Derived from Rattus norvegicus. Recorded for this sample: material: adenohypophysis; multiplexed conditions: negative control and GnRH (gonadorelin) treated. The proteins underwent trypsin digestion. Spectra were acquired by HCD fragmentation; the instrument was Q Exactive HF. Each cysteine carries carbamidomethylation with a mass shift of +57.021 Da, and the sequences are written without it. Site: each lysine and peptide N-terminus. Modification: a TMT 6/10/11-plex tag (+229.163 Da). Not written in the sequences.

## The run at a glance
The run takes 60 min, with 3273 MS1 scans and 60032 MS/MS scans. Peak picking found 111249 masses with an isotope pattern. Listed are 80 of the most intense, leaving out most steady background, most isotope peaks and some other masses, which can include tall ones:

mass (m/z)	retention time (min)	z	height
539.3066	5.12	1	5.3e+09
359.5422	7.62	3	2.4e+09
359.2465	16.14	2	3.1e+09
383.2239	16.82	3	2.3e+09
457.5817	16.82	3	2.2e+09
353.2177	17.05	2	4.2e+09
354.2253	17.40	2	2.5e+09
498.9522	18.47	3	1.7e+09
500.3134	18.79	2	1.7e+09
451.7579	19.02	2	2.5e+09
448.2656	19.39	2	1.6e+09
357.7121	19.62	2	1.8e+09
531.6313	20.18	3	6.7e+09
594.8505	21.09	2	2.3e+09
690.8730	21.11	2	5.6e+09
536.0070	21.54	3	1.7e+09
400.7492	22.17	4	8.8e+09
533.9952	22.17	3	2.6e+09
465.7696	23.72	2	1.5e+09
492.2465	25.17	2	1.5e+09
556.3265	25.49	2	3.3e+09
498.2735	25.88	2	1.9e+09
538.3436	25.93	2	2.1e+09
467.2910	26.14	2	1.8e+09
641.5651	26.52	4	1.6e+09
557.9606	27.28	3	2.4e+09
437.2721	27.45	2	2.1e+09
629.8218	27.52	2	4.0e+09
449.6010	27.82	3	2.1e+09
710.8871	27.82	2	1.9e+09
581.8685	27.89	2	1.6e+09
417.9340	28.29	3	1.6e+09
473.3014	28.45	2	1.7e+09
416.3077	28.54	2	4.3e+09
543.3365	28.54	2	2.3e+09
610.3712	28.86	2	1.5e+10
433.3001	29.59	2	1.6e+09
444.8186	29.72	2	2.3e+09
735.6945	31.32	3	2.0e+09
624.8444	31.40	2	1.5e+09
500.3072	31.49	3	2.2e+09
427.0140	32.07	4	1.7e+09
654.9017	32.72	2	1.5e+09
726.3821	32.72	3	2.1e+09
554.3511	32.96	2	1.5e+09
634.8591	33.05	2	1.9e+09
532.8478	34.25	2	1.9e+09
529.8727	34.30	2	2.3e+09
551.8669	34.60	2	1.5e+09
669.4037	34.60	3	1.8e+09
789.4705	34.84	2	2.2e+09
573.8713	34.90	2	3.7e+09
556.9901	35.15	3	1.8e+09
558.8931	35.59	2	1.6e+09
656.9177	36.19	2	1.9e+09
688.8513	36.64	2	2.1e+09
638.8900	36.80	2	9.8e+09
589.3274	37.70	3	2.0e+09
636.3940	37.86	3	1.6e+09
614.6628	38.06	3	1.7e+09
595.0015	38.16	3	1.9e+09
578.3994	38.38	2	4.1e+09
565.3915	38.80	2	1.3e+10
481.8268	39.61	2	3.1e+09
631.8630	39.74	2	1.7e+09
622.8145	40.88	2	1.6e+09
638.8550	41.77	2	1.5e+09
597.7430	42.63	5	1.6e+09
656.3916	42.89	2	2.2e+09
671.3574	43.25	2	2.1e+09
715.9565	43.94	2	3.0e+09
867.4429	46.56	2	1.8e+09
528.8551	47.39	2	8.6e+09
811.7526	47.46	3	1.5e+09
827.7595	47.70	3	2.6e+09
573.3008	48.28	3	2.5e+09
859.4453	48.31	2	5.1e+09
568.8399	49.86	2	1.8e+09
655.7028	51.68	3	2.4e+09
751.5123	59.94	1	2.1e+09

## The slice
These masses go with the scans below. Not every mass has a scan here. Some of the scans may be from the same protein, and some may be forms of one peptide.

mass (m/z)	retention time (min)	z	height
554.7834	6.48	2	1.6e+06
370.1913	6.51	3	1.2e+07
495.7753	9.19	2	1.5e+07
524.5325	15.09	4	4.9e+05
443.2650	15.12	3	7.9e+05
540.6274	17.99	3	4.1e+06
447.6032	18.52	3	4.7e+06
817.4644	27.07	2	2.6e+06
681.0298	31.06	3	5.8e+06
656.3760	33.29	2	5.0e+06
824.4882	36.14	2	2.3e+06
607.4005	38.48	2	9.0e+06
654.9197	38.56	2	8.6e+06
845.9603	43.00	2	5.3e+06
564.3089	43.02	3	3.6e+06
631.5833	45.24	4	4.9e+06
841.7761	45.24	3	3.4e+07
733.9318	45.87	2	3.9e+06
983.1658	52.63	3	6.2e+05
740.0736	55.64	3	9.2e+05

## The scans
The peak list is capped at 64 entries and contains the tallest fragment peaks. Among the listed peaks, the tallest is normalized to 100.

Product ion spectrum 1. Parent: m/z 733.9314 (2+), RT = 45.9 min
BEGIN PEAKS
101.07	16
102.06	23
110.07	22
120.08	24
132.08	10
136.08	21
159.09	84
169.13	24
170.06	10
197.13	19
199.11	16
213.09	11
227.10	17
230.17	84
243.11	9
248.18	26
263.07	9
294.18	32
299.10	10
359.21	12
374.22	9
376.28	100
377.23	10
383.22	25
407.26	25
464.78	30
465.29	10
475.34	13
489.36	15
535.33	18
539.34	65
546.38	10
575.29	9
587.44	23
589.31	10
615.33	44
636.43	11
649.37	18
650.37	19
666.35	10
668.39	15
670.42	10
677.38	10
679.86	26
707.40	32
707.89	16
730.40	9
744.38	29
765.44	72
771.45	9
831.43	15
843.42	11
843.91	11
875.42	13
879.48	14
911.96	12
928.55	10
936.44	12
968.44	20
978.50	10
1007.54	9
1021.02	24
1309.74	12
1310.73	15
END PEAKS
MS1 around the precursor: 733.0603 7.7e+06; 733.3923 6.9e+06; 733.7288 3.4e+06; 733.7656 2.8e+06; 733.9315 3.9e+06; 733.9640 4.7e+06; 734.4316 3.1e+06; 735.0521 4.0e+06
Match: ETELEFLK
Reliability: 90%
Source protein: Tyrosine-protein phosphatase non-receptor type 13 (Ptpn13, G3V9S3)
What each peak is: 376.28: y1, 230.17: tag ion, 120.08: Imm-F, 102.06: Imm-E, 831.43: b5, 489.36: y2, 359.21: b1, 636.43: y3, 589.31: b3, 978.50: b6
Further peaks fit a co-eluting peptide: KPEDWDEEM[Oxidation]DGEWEPPVIQNPEYK (5+), giving 539.34: y2, 668.39: y3, 765.44: y4, 879.48: y5, 928.55: b4, 1007.54: y6

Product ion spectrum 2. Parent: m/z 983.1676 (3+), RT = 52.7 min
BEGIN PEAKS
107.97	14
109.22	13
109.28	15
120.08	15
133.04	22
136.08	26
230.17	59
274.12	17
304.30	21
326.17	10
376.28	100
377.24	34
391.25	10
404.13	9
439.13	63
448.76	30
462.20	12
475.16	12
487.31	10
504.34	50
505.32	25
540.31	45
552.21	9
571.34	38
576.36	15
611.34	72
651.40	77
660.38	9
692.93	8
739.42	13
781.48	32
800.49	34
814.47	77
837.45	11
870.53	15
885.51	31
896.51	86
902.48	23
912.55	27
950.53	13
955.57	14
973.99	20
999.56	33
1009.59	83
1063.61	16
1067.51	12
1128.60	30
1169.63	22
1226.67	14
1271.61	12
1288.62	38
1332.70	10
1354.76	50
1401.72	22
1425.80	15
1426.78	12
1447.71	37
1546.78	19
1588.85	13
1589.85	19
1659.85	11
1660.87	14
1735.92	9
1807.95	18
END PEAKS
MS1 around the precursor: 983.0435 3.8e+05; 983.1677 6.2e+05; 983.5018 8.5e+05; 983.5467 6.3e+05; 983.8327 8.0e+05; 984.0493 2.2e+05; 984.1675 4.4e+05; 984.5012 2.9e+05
Match: LNNPLDICYDVLCENAYFQK
Reliability: 99%
Source protein: WD repeat domain 11 (Wdr11, A0A8I6ACB1)
What each peak is: 376.28: y1, 896.51: b6, 1009.59: b7, 814.47: y4, 651.40: y3, 439.13: internal CYD, 230.17: tag ion, 504.34: y2, 571.34: b3, 1288.62: y8, 1447.71: b10, 999.56: y6, 781.48: b5, 885.51: y5, 1128.60: y7, 136.08: Imm-Y, 1401.72: y9, 1169.63: b8, 133.04: Imm-C(cam), 1546.78: b11, 274.12: internal IC, 120.08: Imm-F, 1271.61: y8-17, 475.16: internal CENA, 326.17: internal PLD, 487.31: y2-17, 1332.70: b9, 404.13: internal CEN, 552.21: internal DICY

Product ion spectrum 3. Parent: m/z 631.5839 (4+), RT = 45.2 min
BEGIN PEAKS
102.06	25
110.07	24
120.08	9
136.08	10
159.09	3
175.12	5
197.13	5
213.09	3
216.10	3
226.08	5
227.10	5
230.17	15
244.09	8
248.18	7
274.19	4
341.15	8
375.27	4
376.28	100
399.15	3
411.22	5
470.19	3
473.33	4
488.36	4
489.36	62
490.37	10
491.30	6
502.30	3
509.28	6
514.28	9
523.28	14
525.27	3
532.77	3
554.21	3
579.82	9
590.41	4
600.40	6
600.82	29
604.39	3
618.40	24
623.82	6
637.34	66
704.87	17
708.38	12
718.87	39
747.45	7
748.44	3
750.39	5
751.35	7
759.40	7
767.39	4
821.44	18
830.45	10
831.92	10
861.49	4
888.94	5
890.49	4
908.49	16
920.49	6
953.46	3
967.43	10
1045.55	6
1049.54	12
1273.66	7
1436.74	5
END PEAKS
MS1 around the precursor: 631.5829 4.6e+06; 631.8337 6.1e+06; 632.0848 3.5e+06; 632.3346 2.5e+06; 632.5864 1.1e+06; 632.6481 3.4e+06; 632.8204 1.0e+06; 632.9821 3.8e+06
Match: YSLDISHIDYPENEEIK
Reliability: 99%
Source protein: WD repeat domain 11 (Wdr11, A0A8I6ACB1)
What each peak is: 376.28: y1, 637.34: b9^2, 489.36: y2, 718.87: b10^2, 102.06: Imm-E, 618.40: y3, 110.07: Imm-H, 908.49: b6, 230.17: tag ion, 523.28: b7^2, 708.38: b4, 136.08: Imm-Y, 831.92: b12^2, 514.28: b7-18^2, 579.82: b8^2, 341.15: internal PEN, 244.09: internal EN, 1273.66: b9, 747.45: y4, 1045.55: b7, 600.40: y3-18, 227.10: internal PE, 1436.74: b10, 226.08: internal EN-18, 888.94: b13^2, 890.49: b6-18, 767.39: b11^2, 861.49: y5, 470.19: internal PENE, 953.46: b14^2, 216.10: internal EN-28

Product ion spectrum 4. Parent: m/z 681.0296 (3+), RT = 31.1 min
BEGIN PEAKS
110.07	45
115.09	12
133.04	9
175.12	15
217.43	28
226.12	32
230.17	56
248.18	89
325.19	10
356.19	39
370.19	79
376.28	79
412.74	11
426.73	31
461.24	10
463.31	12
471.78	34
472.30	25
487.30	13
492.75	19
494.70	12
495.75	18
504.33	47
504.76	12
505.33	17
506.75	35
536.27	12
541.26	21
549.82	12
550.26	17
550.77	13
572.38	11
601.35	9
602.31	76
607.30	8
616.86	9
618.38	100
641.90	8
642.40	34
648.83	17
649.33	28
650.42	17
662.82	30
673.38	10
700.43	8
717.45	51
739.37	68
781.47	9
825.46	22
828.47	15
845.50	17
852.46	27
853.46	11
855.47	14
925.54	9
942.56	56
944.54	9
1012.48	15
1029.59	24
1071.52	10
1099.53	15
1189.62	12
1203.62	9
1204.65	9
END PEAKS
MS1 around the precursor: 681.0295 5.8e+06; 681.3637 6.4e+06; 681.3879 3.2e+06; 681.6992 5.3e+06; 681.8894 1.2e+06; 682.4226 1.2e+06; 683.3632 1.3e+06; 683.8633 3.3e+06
Match: WADHLCSPQVNQK
Reliability: 99%
Source protein: WD repeat domain 11 (Wdr11, A0A8I6ACB1)
What each peak is: 618.38: y3, 370.19: b4^2, 376.28: y1, 602.31: b3, 739.37: b4, 230.17: tag ion, 942.56: y6, 717.45: y4, 504.33: y2, 110.07: Imm-H, 506.75: b6^2, 471.78: y6^2, 226.12: internal PQ, 426.73: b5^2, 662.82: b9^2, 852.46: b5, 1029.59: y7, 541.26: b7-18^2, 845.50: y5, 550.26: b7^2, 828.47: y5-17, 1099.53: b7, 1012.48: b6, 487.30: y2-17, 1189.62: y8, 325.19: internal PQV, 1071.52: a7, 133.04: Imm-C(cam), 601.35: y3-17, 925.54: y6-17, 700.43: y4-17

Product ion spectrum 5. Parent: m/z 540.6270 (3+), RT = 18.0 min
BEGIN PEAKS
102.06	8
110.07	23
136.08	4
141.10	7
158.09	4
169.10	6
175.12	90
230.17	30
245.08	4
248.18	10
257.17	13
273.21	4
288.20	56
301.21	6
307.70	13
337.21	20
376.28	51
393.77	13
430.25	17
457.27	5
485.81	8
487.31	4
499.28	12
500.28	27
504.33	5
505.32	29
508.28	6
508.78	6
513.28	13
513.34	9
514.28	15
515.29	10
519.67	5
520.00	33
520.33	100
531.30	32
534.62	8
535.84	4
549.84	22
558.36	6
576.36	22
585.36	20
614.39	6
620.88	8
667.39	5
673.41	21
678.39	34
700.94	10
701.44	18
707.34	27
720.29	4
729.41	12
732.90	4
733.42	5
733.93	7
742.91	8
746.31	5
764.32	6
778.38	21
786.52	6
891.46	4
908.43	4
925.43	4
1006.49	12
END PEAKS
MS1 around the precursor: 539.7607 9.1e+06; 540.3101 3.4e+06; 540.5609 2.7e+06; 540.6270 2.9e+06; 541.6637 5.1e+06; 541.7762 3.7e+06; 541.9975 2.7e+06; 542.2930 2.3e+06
Match: SSTSDALDTHK
Reliability: 99%
Source protein: Tyrosine-protein phosphatase non-receptor type 13 (Ptpn13, G3V9S3)
What each peak is: 376.28: y1, 230.17: tag ion, 707.34: b5, 110.07: Imm-H, 778.38: b6, 307.70: y3^2, 257.17: y2^2, 1006.49: b8, 729.41: y4, 534.62: precursor-18^3, 457.27: y6^2, 891.46: b7

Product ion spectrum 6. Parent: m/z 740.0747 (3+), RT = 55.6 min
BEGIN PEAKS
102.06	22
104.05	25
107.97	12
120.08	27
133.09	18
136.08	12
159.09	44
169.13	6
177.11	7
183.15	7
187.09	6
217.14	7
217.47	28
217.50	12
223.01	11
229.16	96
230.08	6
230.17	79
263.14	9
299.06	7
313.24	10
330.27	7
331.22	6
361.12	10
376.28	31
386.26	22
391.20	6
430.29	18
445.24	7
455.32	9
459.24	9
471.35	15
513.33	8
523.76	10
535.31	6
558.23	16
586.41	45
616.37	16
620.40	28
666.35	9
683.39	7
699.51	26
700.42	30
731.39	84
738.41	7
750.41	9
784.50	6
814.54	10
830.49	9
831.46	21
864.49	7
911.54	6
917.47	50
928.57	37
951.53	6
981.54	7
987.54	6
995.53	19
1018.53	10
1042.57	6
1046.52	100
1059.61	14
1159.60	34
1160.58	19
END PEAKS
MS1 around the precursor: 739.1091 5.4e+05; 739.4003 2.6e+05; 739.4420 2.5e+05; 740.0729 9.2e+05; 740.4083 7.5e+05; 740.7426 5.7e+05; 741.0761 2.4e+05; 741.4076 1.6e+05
Match: TVWDWELMNDIKPI
Reliability: 99%
Source protein: Endoplasmin (Hsp90b1, Q66HD0)
What each peak is: 1046.52: b6, 229.16: y2, 731.39: b4, 230.17: tag ion, 917.47: b5, 586.41: y3, 159.09: Imm-W, 928.57: y6, 1159.60: b7, 699.51: y4, 104.05: Imm-M, 102.06: Imm-E, 995.53: b12^2, 430.29: b2, 616.37: b3, 471.35: internal IK, 1059.61: y7, 361.12: internal MND, 455.32: internal KP, 911.54: y6-17, 331.22: b1, 230.08: internal ND

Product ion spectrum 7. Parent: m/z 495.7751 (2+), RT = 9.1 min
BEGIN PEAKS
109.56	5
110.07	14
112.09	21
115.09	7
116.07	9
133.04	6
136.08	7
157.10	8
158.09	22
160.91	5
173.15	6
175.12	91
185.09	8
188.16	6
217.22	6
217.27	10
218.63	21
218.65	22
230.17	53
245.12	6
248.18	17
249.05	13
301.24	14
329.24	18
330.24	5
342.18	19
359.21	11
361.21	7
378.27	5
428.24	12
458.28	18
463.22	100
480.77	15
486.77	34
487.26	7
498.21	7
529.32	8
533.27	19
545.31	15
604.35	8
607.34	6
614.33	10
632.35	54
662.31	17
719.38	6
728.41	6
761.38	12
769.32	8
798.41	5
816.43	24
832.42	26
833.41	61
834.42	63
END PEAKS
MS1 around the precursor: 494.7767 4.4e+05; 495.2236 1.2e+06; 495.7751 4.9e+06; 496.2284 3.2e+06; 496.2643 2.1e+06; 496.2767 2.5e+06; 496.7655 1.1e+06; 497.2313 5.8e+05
Match: VESSPSR
Reliability: 55%
Source protein: Receptor-type tyrosine-protein phosphatase-like N (Ptprn, Q63259), if the peptide is right
What each peak is: 175.12: y1, 632.35: b4, 230.17: tag ion, 486.77: precursor-18^2, 816.43: b6, 158.09: y1-17, 112.09: Imm-R-17, 342.18: y3-17, 533.27: y5, 329.24: b1, 458.28: b2, 662.31: y6, 545.31: b3, 301.24: a1, 359.21: y3, 614.33: b4-18, 604.35: a4, 487.26: precursor-17^2, 245.12: y2-17

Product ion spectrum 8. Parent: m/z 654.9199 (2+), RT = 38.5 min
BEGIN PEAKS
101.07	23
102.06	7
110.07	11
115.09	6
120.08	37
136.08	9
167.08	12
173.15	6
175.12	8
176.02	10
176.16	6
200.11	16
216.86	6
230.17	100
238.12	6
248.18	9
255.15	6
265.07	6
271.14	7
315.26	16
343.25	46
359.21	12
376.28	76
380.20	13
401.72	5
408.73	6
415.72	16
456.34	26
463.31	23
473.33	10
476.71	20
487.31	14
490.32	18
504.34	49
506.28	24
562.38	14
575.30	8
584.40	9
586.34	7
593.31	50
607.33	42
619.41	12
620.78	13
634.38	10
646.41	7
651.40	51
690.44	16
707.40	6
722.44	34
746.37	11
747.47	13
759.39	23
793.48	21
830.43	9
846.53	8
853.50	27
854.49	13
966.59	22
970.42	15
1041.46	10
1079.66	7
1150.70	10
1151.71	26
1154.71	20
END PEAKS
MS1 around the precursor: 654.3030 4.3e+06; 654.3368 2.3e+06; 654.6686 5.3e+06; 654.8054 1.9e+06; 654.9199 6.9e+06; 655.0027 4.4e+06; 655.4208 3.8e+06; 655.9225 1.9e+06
Match: LIYQVSK
Reliability: 99%
Source protein: Ig-like domain-containing protein (ENSRNOG00000068499, A0A8I6AAM9)
What each peak is: 230.17: tag ion, 376.28: y1, 343.25: b1, 853.50: y5, 456.34: b2, 101.07: Imm-Q, 463.31: y2, 966.59: y6, 315.26: a1, 690.44: y4, 562.38: y3, 747.47: b4, 619.41: b3, 136.08: Imm-Y, 846.53: b5, 646.41: precursor-17^2

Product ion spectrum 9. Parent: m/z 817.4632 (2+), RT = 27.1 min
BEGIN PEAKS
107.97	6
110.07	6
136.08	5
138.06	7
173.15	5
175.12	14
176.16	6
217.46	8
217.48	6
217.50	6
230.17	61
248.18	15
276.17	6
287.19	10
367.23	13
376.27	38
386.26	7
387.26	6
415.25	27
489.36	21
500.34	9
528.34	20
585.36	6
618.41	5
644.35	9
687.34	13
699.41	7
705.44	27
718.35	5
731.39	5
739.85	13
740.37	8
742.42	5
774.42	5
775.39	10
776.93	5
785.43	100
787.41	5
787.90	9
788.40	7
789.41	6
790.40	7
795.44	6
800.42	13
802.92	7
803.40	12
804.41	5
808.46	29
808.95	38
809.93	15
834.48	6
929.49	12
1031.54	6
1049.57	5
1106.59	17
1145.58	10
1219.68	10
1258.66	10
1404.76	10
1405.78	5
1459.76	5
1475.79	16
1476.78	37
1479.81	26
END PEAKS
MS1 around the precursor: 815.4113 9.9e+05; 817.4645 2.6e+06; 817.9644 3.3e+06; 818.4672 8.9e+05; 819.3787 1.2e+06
Match: GQIGNTESELK
Reliability: 99%
Source protein: Ganglioside-induced differentiation-associated protein 1 (Gdap1, D4A5X7)
What each peak is: 230.17: tag ion, 808.95: precursor-17^2, 376.27: y1, 808.46: precursor-18^2, 415.25: b2, 705.44: y4, 489.36: y2, 528.34: b3, 1106.59: y8, 929.49: b7, 1145.58: b9, 287.19: b1, 1219.68: y9, 1258.66: b10, 500.34: a3, 699.41: b5, 585.36: b4, 1031.54: y7-18, 387.26: a2, 834.48: y5, 618.41: y3, 1049.57: y7

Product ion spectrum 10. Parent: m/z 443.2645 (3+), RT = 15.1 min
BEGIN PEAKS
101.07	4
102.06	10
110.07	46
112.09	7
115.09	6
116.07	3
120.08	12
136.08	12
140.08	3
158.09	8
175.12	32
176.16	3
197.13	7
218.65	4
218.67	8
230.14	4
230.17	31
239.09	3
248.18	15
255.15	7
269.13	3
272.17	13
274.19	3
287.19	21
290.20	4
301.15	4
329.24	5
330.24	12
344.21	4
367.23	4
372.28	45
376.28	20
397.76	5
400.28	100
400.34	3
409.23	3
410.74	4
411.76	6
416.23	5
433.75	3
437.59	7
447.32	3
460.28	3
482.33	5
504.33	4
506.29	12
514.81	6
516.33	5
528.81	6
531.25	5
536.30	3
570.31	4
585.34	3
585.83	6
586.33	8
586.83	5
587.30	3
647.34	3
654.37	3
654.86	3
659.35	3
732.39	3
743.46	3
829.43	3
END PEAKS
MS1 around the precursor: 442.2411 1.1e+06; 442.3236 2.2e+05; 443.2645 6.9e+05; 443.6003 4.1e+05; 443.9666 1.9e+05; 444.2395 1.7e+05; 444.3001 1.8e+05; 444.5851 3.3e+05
Match: LRPPEPHPR
Reliability: 99%
Source protein: Receptor-type tyrosine-protein phosphatase-like N (Ptprn, Q63259)
What each peak is: 110.07: Imm-H, 175.12: y1, 230.17: tag ion, 272.17: y2, 506.29: y4, 102.06: Imm-E, 158.09: y1-17, 437.59: precursor-17^3, 255.15: y2-17, 112.09: Imm-R-17, 528.81: b7^2, 411.76: b5^2, 482.33: b2-17, 290.20: b3-17^2, 829.43: y7, 409.23: y3, 460.28: b6^2, 732.39: y6

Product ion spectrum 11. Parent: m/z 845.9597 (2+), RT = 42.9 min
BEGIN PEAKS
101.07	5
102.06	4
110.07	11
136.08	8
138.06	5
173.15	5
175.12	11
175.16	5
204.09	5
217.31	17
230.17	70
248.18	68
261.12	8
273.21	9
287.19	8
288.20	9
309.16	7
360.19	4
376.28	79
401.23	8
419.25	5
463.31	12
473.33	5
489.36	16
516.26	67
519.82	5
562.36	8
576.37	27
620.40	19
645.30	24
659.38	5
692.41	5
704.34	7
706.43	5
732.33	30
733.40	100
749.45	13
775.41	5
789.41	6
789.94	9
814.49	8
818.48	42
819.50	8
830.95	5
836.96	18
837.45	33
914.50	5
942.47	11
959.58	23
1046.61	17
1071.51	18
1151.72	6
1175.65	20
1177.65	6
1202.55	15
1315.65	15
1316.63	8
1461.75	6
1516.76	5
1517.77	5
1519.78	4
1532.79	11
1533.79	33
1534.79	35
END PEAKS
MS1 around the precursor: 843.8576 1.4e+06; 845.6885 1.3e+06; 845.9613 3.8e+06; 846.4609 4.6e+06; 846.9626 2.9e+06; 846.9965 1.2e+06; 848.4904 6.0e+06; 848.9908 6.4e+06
Match: GNDESPIEMIK
Reliability: 99%
Source protein: WD repeat domain 11 (Wdr11, A0A8I6ACB1)
What each peak is: 376.28: y1, 230.17: tag ion, 516.26: b3, 837.45: precursor-17^2, 732.33: b5, 645.30: b4, 959.58: y6, 1175.65: y8, 620.40: y3, 1071.51: b8, 836.96: precursor-18^2, 1046.61: y7, 489.36: y2, 1315.65: b10, 1202.55: b9, 749.45: y4, 942.47: b7, 401.23: b2, 287.19: b1, 704.34: a5, 102.06: Imm-E

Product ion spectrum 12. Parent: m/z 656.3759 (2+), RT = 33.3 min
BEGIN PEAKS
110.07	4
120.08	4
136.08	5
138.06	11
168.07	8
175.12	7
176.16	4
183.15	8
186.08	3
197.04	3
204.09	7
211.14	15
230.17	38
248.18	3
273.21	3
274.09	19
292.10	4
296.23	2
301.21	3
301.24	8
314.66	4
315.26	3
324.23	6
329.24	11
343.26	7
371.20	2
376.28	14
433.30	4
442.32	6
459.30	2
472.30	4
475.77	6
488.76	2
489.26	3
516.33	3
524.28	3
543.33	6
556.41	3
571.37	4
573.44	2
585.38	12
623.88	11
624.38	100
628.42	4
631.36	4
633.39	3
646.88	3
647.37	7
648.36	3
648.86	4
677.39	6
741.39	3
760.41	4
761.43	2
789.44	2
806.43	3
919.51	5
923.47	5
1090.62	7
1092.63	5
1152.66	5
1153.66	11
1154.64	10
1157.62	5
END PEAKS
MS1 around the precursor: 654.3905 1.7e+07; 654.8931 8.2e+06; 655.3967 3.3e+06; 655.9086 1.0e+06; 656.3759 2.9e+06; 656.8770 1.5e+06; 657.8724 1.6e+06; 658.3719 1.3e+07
Match: VLEMSM[Oxidation]K
Reliability: 70%
Next best: VLEM[Oxidation]SMK (20%)
Source protein: WD repeat domain 11 (Wdr11, A0A8I6ACB1)
What each peak is, assuming the first: 624.38: precursor-64^2, 230.17: tag ion, 376.28: y1, 329.24: b1, 301.24: a1, 647.37: precursor-18^2, 442.32: b2, 919.51: y6-64, 571.37: b3, 806.43: y5-64, 741.39: y4, 789.44: b5, 371.20: y4^2

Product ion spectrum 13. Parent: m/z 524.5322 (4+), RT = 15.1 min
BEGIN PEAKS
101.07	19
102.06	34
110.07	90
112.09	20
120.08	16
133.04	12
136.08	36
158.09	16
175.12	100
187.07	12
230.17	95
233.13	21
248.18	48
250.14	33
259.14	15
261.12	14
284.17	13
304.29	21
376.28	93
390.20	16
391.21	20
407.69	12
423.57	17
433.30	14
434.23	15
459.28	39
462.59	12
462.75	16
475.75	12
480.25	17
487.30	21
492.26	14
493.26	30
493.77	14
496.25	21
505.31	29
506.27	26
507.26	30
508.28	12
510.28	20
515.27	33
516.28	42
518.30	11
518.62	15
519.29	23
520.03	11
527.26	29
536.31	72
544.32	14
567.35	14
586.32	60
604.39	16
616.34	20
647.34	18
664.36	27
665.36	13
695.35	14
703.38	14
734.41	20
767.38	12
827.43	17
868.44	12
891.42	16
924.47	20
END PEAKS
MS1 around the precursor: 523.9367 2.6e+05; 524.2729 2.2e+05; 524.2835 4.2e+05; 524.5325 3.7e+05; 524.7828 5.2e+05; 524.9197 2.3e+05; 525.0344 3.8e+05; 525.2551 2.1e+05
Match: CHTGEKPYQCK
Reliability: 99%
Source protein: Zinc finger and BTB domain-containing protein 38 (Zbtb38, Q5EXX3)
What each peak is: 230.17: tag ion, 376.28: y1, 110.07: Imm-H, 536.31: y2, 586.32: b6^2, 136.08: Imm-Y, 102.06: Imm-E, 527.26: b2, 664.36: y3, 519.29: y2-17, 924.47: y5, 391.21: b6^3, 734.41: y8^2, 101.07: Imm-Q, 647.34: y3-17, 423.57: b7^3, 827.43: y4, 462.75: y5^2, 390.20: b1, 133.04: Imm-C(cam), 407.69: b5^2, 520.03: precursor-18^4

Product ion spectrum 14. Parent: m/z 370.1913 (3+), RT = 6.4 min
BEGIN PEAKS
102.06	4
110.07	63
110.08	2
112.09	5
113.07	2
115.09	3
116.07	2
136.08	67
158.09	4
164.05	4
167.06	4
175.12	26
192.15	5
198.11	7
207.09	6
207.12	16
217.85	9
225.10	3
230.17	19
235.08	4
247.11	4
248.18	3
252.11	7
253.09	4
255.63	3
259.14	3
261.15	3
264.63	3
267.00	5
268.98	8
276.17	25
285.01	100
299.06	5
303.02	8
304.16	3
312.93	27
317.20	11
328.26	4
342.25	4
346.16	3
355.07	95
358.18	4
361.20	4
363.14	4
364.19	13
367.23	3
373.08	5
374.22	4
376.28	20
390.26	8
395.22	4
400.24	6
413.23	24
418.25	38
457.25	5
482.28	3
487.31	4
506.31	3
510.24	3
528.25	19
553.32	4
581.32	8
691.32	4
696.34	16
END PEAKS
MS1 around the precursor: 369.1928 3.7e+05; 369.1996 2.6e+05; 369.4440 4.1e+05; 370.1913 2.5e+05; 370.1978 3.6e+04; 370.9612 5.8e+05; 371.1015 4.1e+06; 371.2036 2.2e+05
Match: STYDHTR
Reliability: 99%
Source protein: WD repeat domain 11 (Wdr11, A0A8I6ACB1)
What each peak is: 136.08: Imm-Y, 110.07: Imm-H, 418.25: b2, 175.12: y1, 276.17: y2, 413.23: y3, 230.17: tag ion, 528.25: y4, 207.12: y3^2, 696.34: b4, 364.19: precursor-18^3, 317.20: b1, 581.32: b3, 390.26: a2, 198.11: y3-18^2, 400.24: b2-18, 112.09: Imm-R-17, 395.22: y3-18, 553.32: a3, 158.09: y1-17, 253.09: internal DH, 691.32: y5, 510.24: y4-18, 259.14: y2-17, 255.63: y4-18^2, 346.16: y5^2, 264.63: y4^2, 225.10: internal DH-28

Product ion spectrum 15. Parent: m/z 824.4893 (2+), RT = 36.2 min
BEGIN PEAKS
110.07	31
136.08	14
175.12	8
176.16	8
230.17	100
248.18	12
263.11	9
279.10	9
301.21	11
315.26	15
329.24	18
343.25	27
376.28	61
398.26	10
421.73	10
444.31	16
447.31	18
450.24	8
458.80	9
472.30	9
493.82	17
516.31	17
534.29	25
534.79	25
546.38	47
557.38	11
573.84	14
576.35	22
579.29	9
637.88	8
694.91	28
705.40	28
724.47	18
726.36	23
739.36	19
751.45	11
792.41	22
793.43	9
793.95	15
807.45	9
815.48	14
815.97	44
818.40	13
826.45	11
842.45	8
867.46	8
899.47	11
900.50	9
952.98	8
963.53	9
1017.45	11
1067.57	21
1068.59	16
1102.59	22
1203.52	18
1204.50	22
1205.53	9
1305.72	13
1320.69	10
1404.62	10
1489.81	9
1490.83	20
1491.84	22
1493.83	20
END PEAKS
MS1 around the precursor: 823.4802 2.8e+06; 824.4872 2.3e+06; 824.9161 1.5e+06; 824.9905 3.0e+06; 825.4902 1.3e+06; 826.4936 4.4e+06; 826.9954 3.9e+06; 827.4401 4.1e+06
Match: ITLQNTSDGIK
Reliability: 99%
Source protein: Tyrosine-protein phosphatase non-receptor type 13 (Ptpn13, G3V9S3)
What each peak is: 230.17: tag ion, 376.28: y1, 546.38: y3, 815.97: precursor-17^2, 343.25: b1, 1102.59: b8, 444.31: b2, 315.26: a1, 815.48: precursor-18^2, 1305.72: y10, 963.53: y7

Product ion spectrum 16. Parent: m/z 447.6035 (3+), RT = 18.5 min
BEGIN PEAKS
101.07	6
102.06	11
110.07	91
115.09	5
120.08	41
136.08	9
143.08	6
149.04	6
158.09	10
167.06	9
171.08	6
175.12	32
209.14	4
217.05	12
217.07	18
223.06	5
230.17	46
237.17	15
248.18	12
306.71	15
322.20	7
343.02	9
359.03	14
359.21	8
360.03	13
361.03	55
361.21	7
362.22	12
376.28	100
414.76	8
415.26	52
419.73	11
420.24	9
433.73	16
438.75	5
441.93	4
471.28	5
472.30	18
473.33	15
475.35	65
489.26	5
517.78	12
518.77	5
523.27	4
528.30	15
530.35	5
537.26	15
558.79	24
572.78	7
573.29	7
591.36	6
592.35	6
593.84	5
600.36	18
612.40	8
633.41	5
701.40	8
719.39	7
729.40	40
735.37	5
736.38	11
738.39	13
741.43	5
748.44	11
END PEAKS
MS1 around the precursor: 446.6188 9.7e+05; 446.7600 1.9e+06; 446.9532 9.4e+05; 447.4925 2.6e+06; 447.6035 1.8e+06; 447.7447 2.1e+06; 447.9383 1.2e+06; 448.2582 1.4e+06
Match: EIQEHVK
Reliability: 90%
Next best: ELQEHVK (5%)
Source protein: WD repeat domain 11 (Wdr11, A0A8I6ACB1) (or a close relative)
What each peak is, assuming the first: 376.28: y1, 110.07: Imm-H, 475.35: y2, 230.17: tag ion, 729.40: b4, 472.30: b2, 600.36: b3, 433.73: b5^2, 306.71: y3^2, 362.22: y4-18^2, 102.06: Imm-E, 359.21: b1, 701.40: a4, 612.40: y3, 101.07: Imm-Q, 441.93: precursor-17^3

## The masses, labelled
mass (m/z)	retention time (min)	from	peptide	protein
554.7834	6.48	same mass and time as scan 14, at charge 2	STYDHTR	Wdr11
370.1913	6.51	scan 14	STYDHTR	Wdr11
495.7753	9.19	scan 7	VESSPSR (uncertain)	Ptprn, if the peptide is right
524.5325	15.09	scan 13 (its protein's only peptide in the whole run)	CHTGEKPYQCK	Zbtb38 (rests on one peptide)
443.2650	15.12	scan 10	LRPPEPHPR	Ptprn
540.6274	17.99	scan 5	SSTSDALDTHK	Ptpn13
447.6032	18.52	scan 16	EIQEHVK	Wdr11 (or a close relative)
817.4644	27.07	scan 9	GQIGNTESELK	Gdap1
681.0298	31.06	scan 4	WADHLCSPQVNQK	Wdr11
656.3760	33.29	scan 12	VLEMSM[Oxidation]K (site uncertain)	Wdr11
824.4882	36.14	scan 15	ITLQNTSDGIK	Ptpn13
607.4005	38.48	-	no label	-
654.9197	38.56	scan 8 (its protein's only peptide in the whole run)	LIYQVSK	Ig-like domain-containing protein (A0A8I6AAM9) (rests on one peptide)
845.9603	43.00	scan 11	GNDESPIEMIK	Wdr11
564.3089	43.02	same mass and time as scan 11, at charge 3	GNDESPIEMIK	Wdr11
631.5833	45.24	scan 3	YSLDISHIDYPENEEIK	Wdr11
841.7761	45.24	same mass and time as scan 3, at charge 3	YSLDISHIDYPENEEIK	Wdr11
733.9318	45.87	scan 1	ETELEFLK	Ptpn13
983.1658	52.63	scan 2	LNNPLDICYDVLCENAYFQK	Wdr11
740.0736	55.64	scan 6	TVWDWELMNDIKPI	Hsp90b1

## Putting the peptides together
- Scans 1, 5 and 15: 3 peptides of Tyrosine-protein phosphatase non-receptor type 13 (Ptpn13, G3V9S3). These scans cover residues 214-224, 754-761 and 826-836 of its 2460 residues.
- Scans 2, 3, 4, 11, 12, 14 and 16: 7 peptides of WD repeat domain 11 (Wdr11, A0A8I6ACB1). These scans cover residues 108-114, 565-575, 820-826, 868-884, 959-978, 992-998 and 1112-1124 of its 1224 residues. 1 of the peptides could also come from a close relative.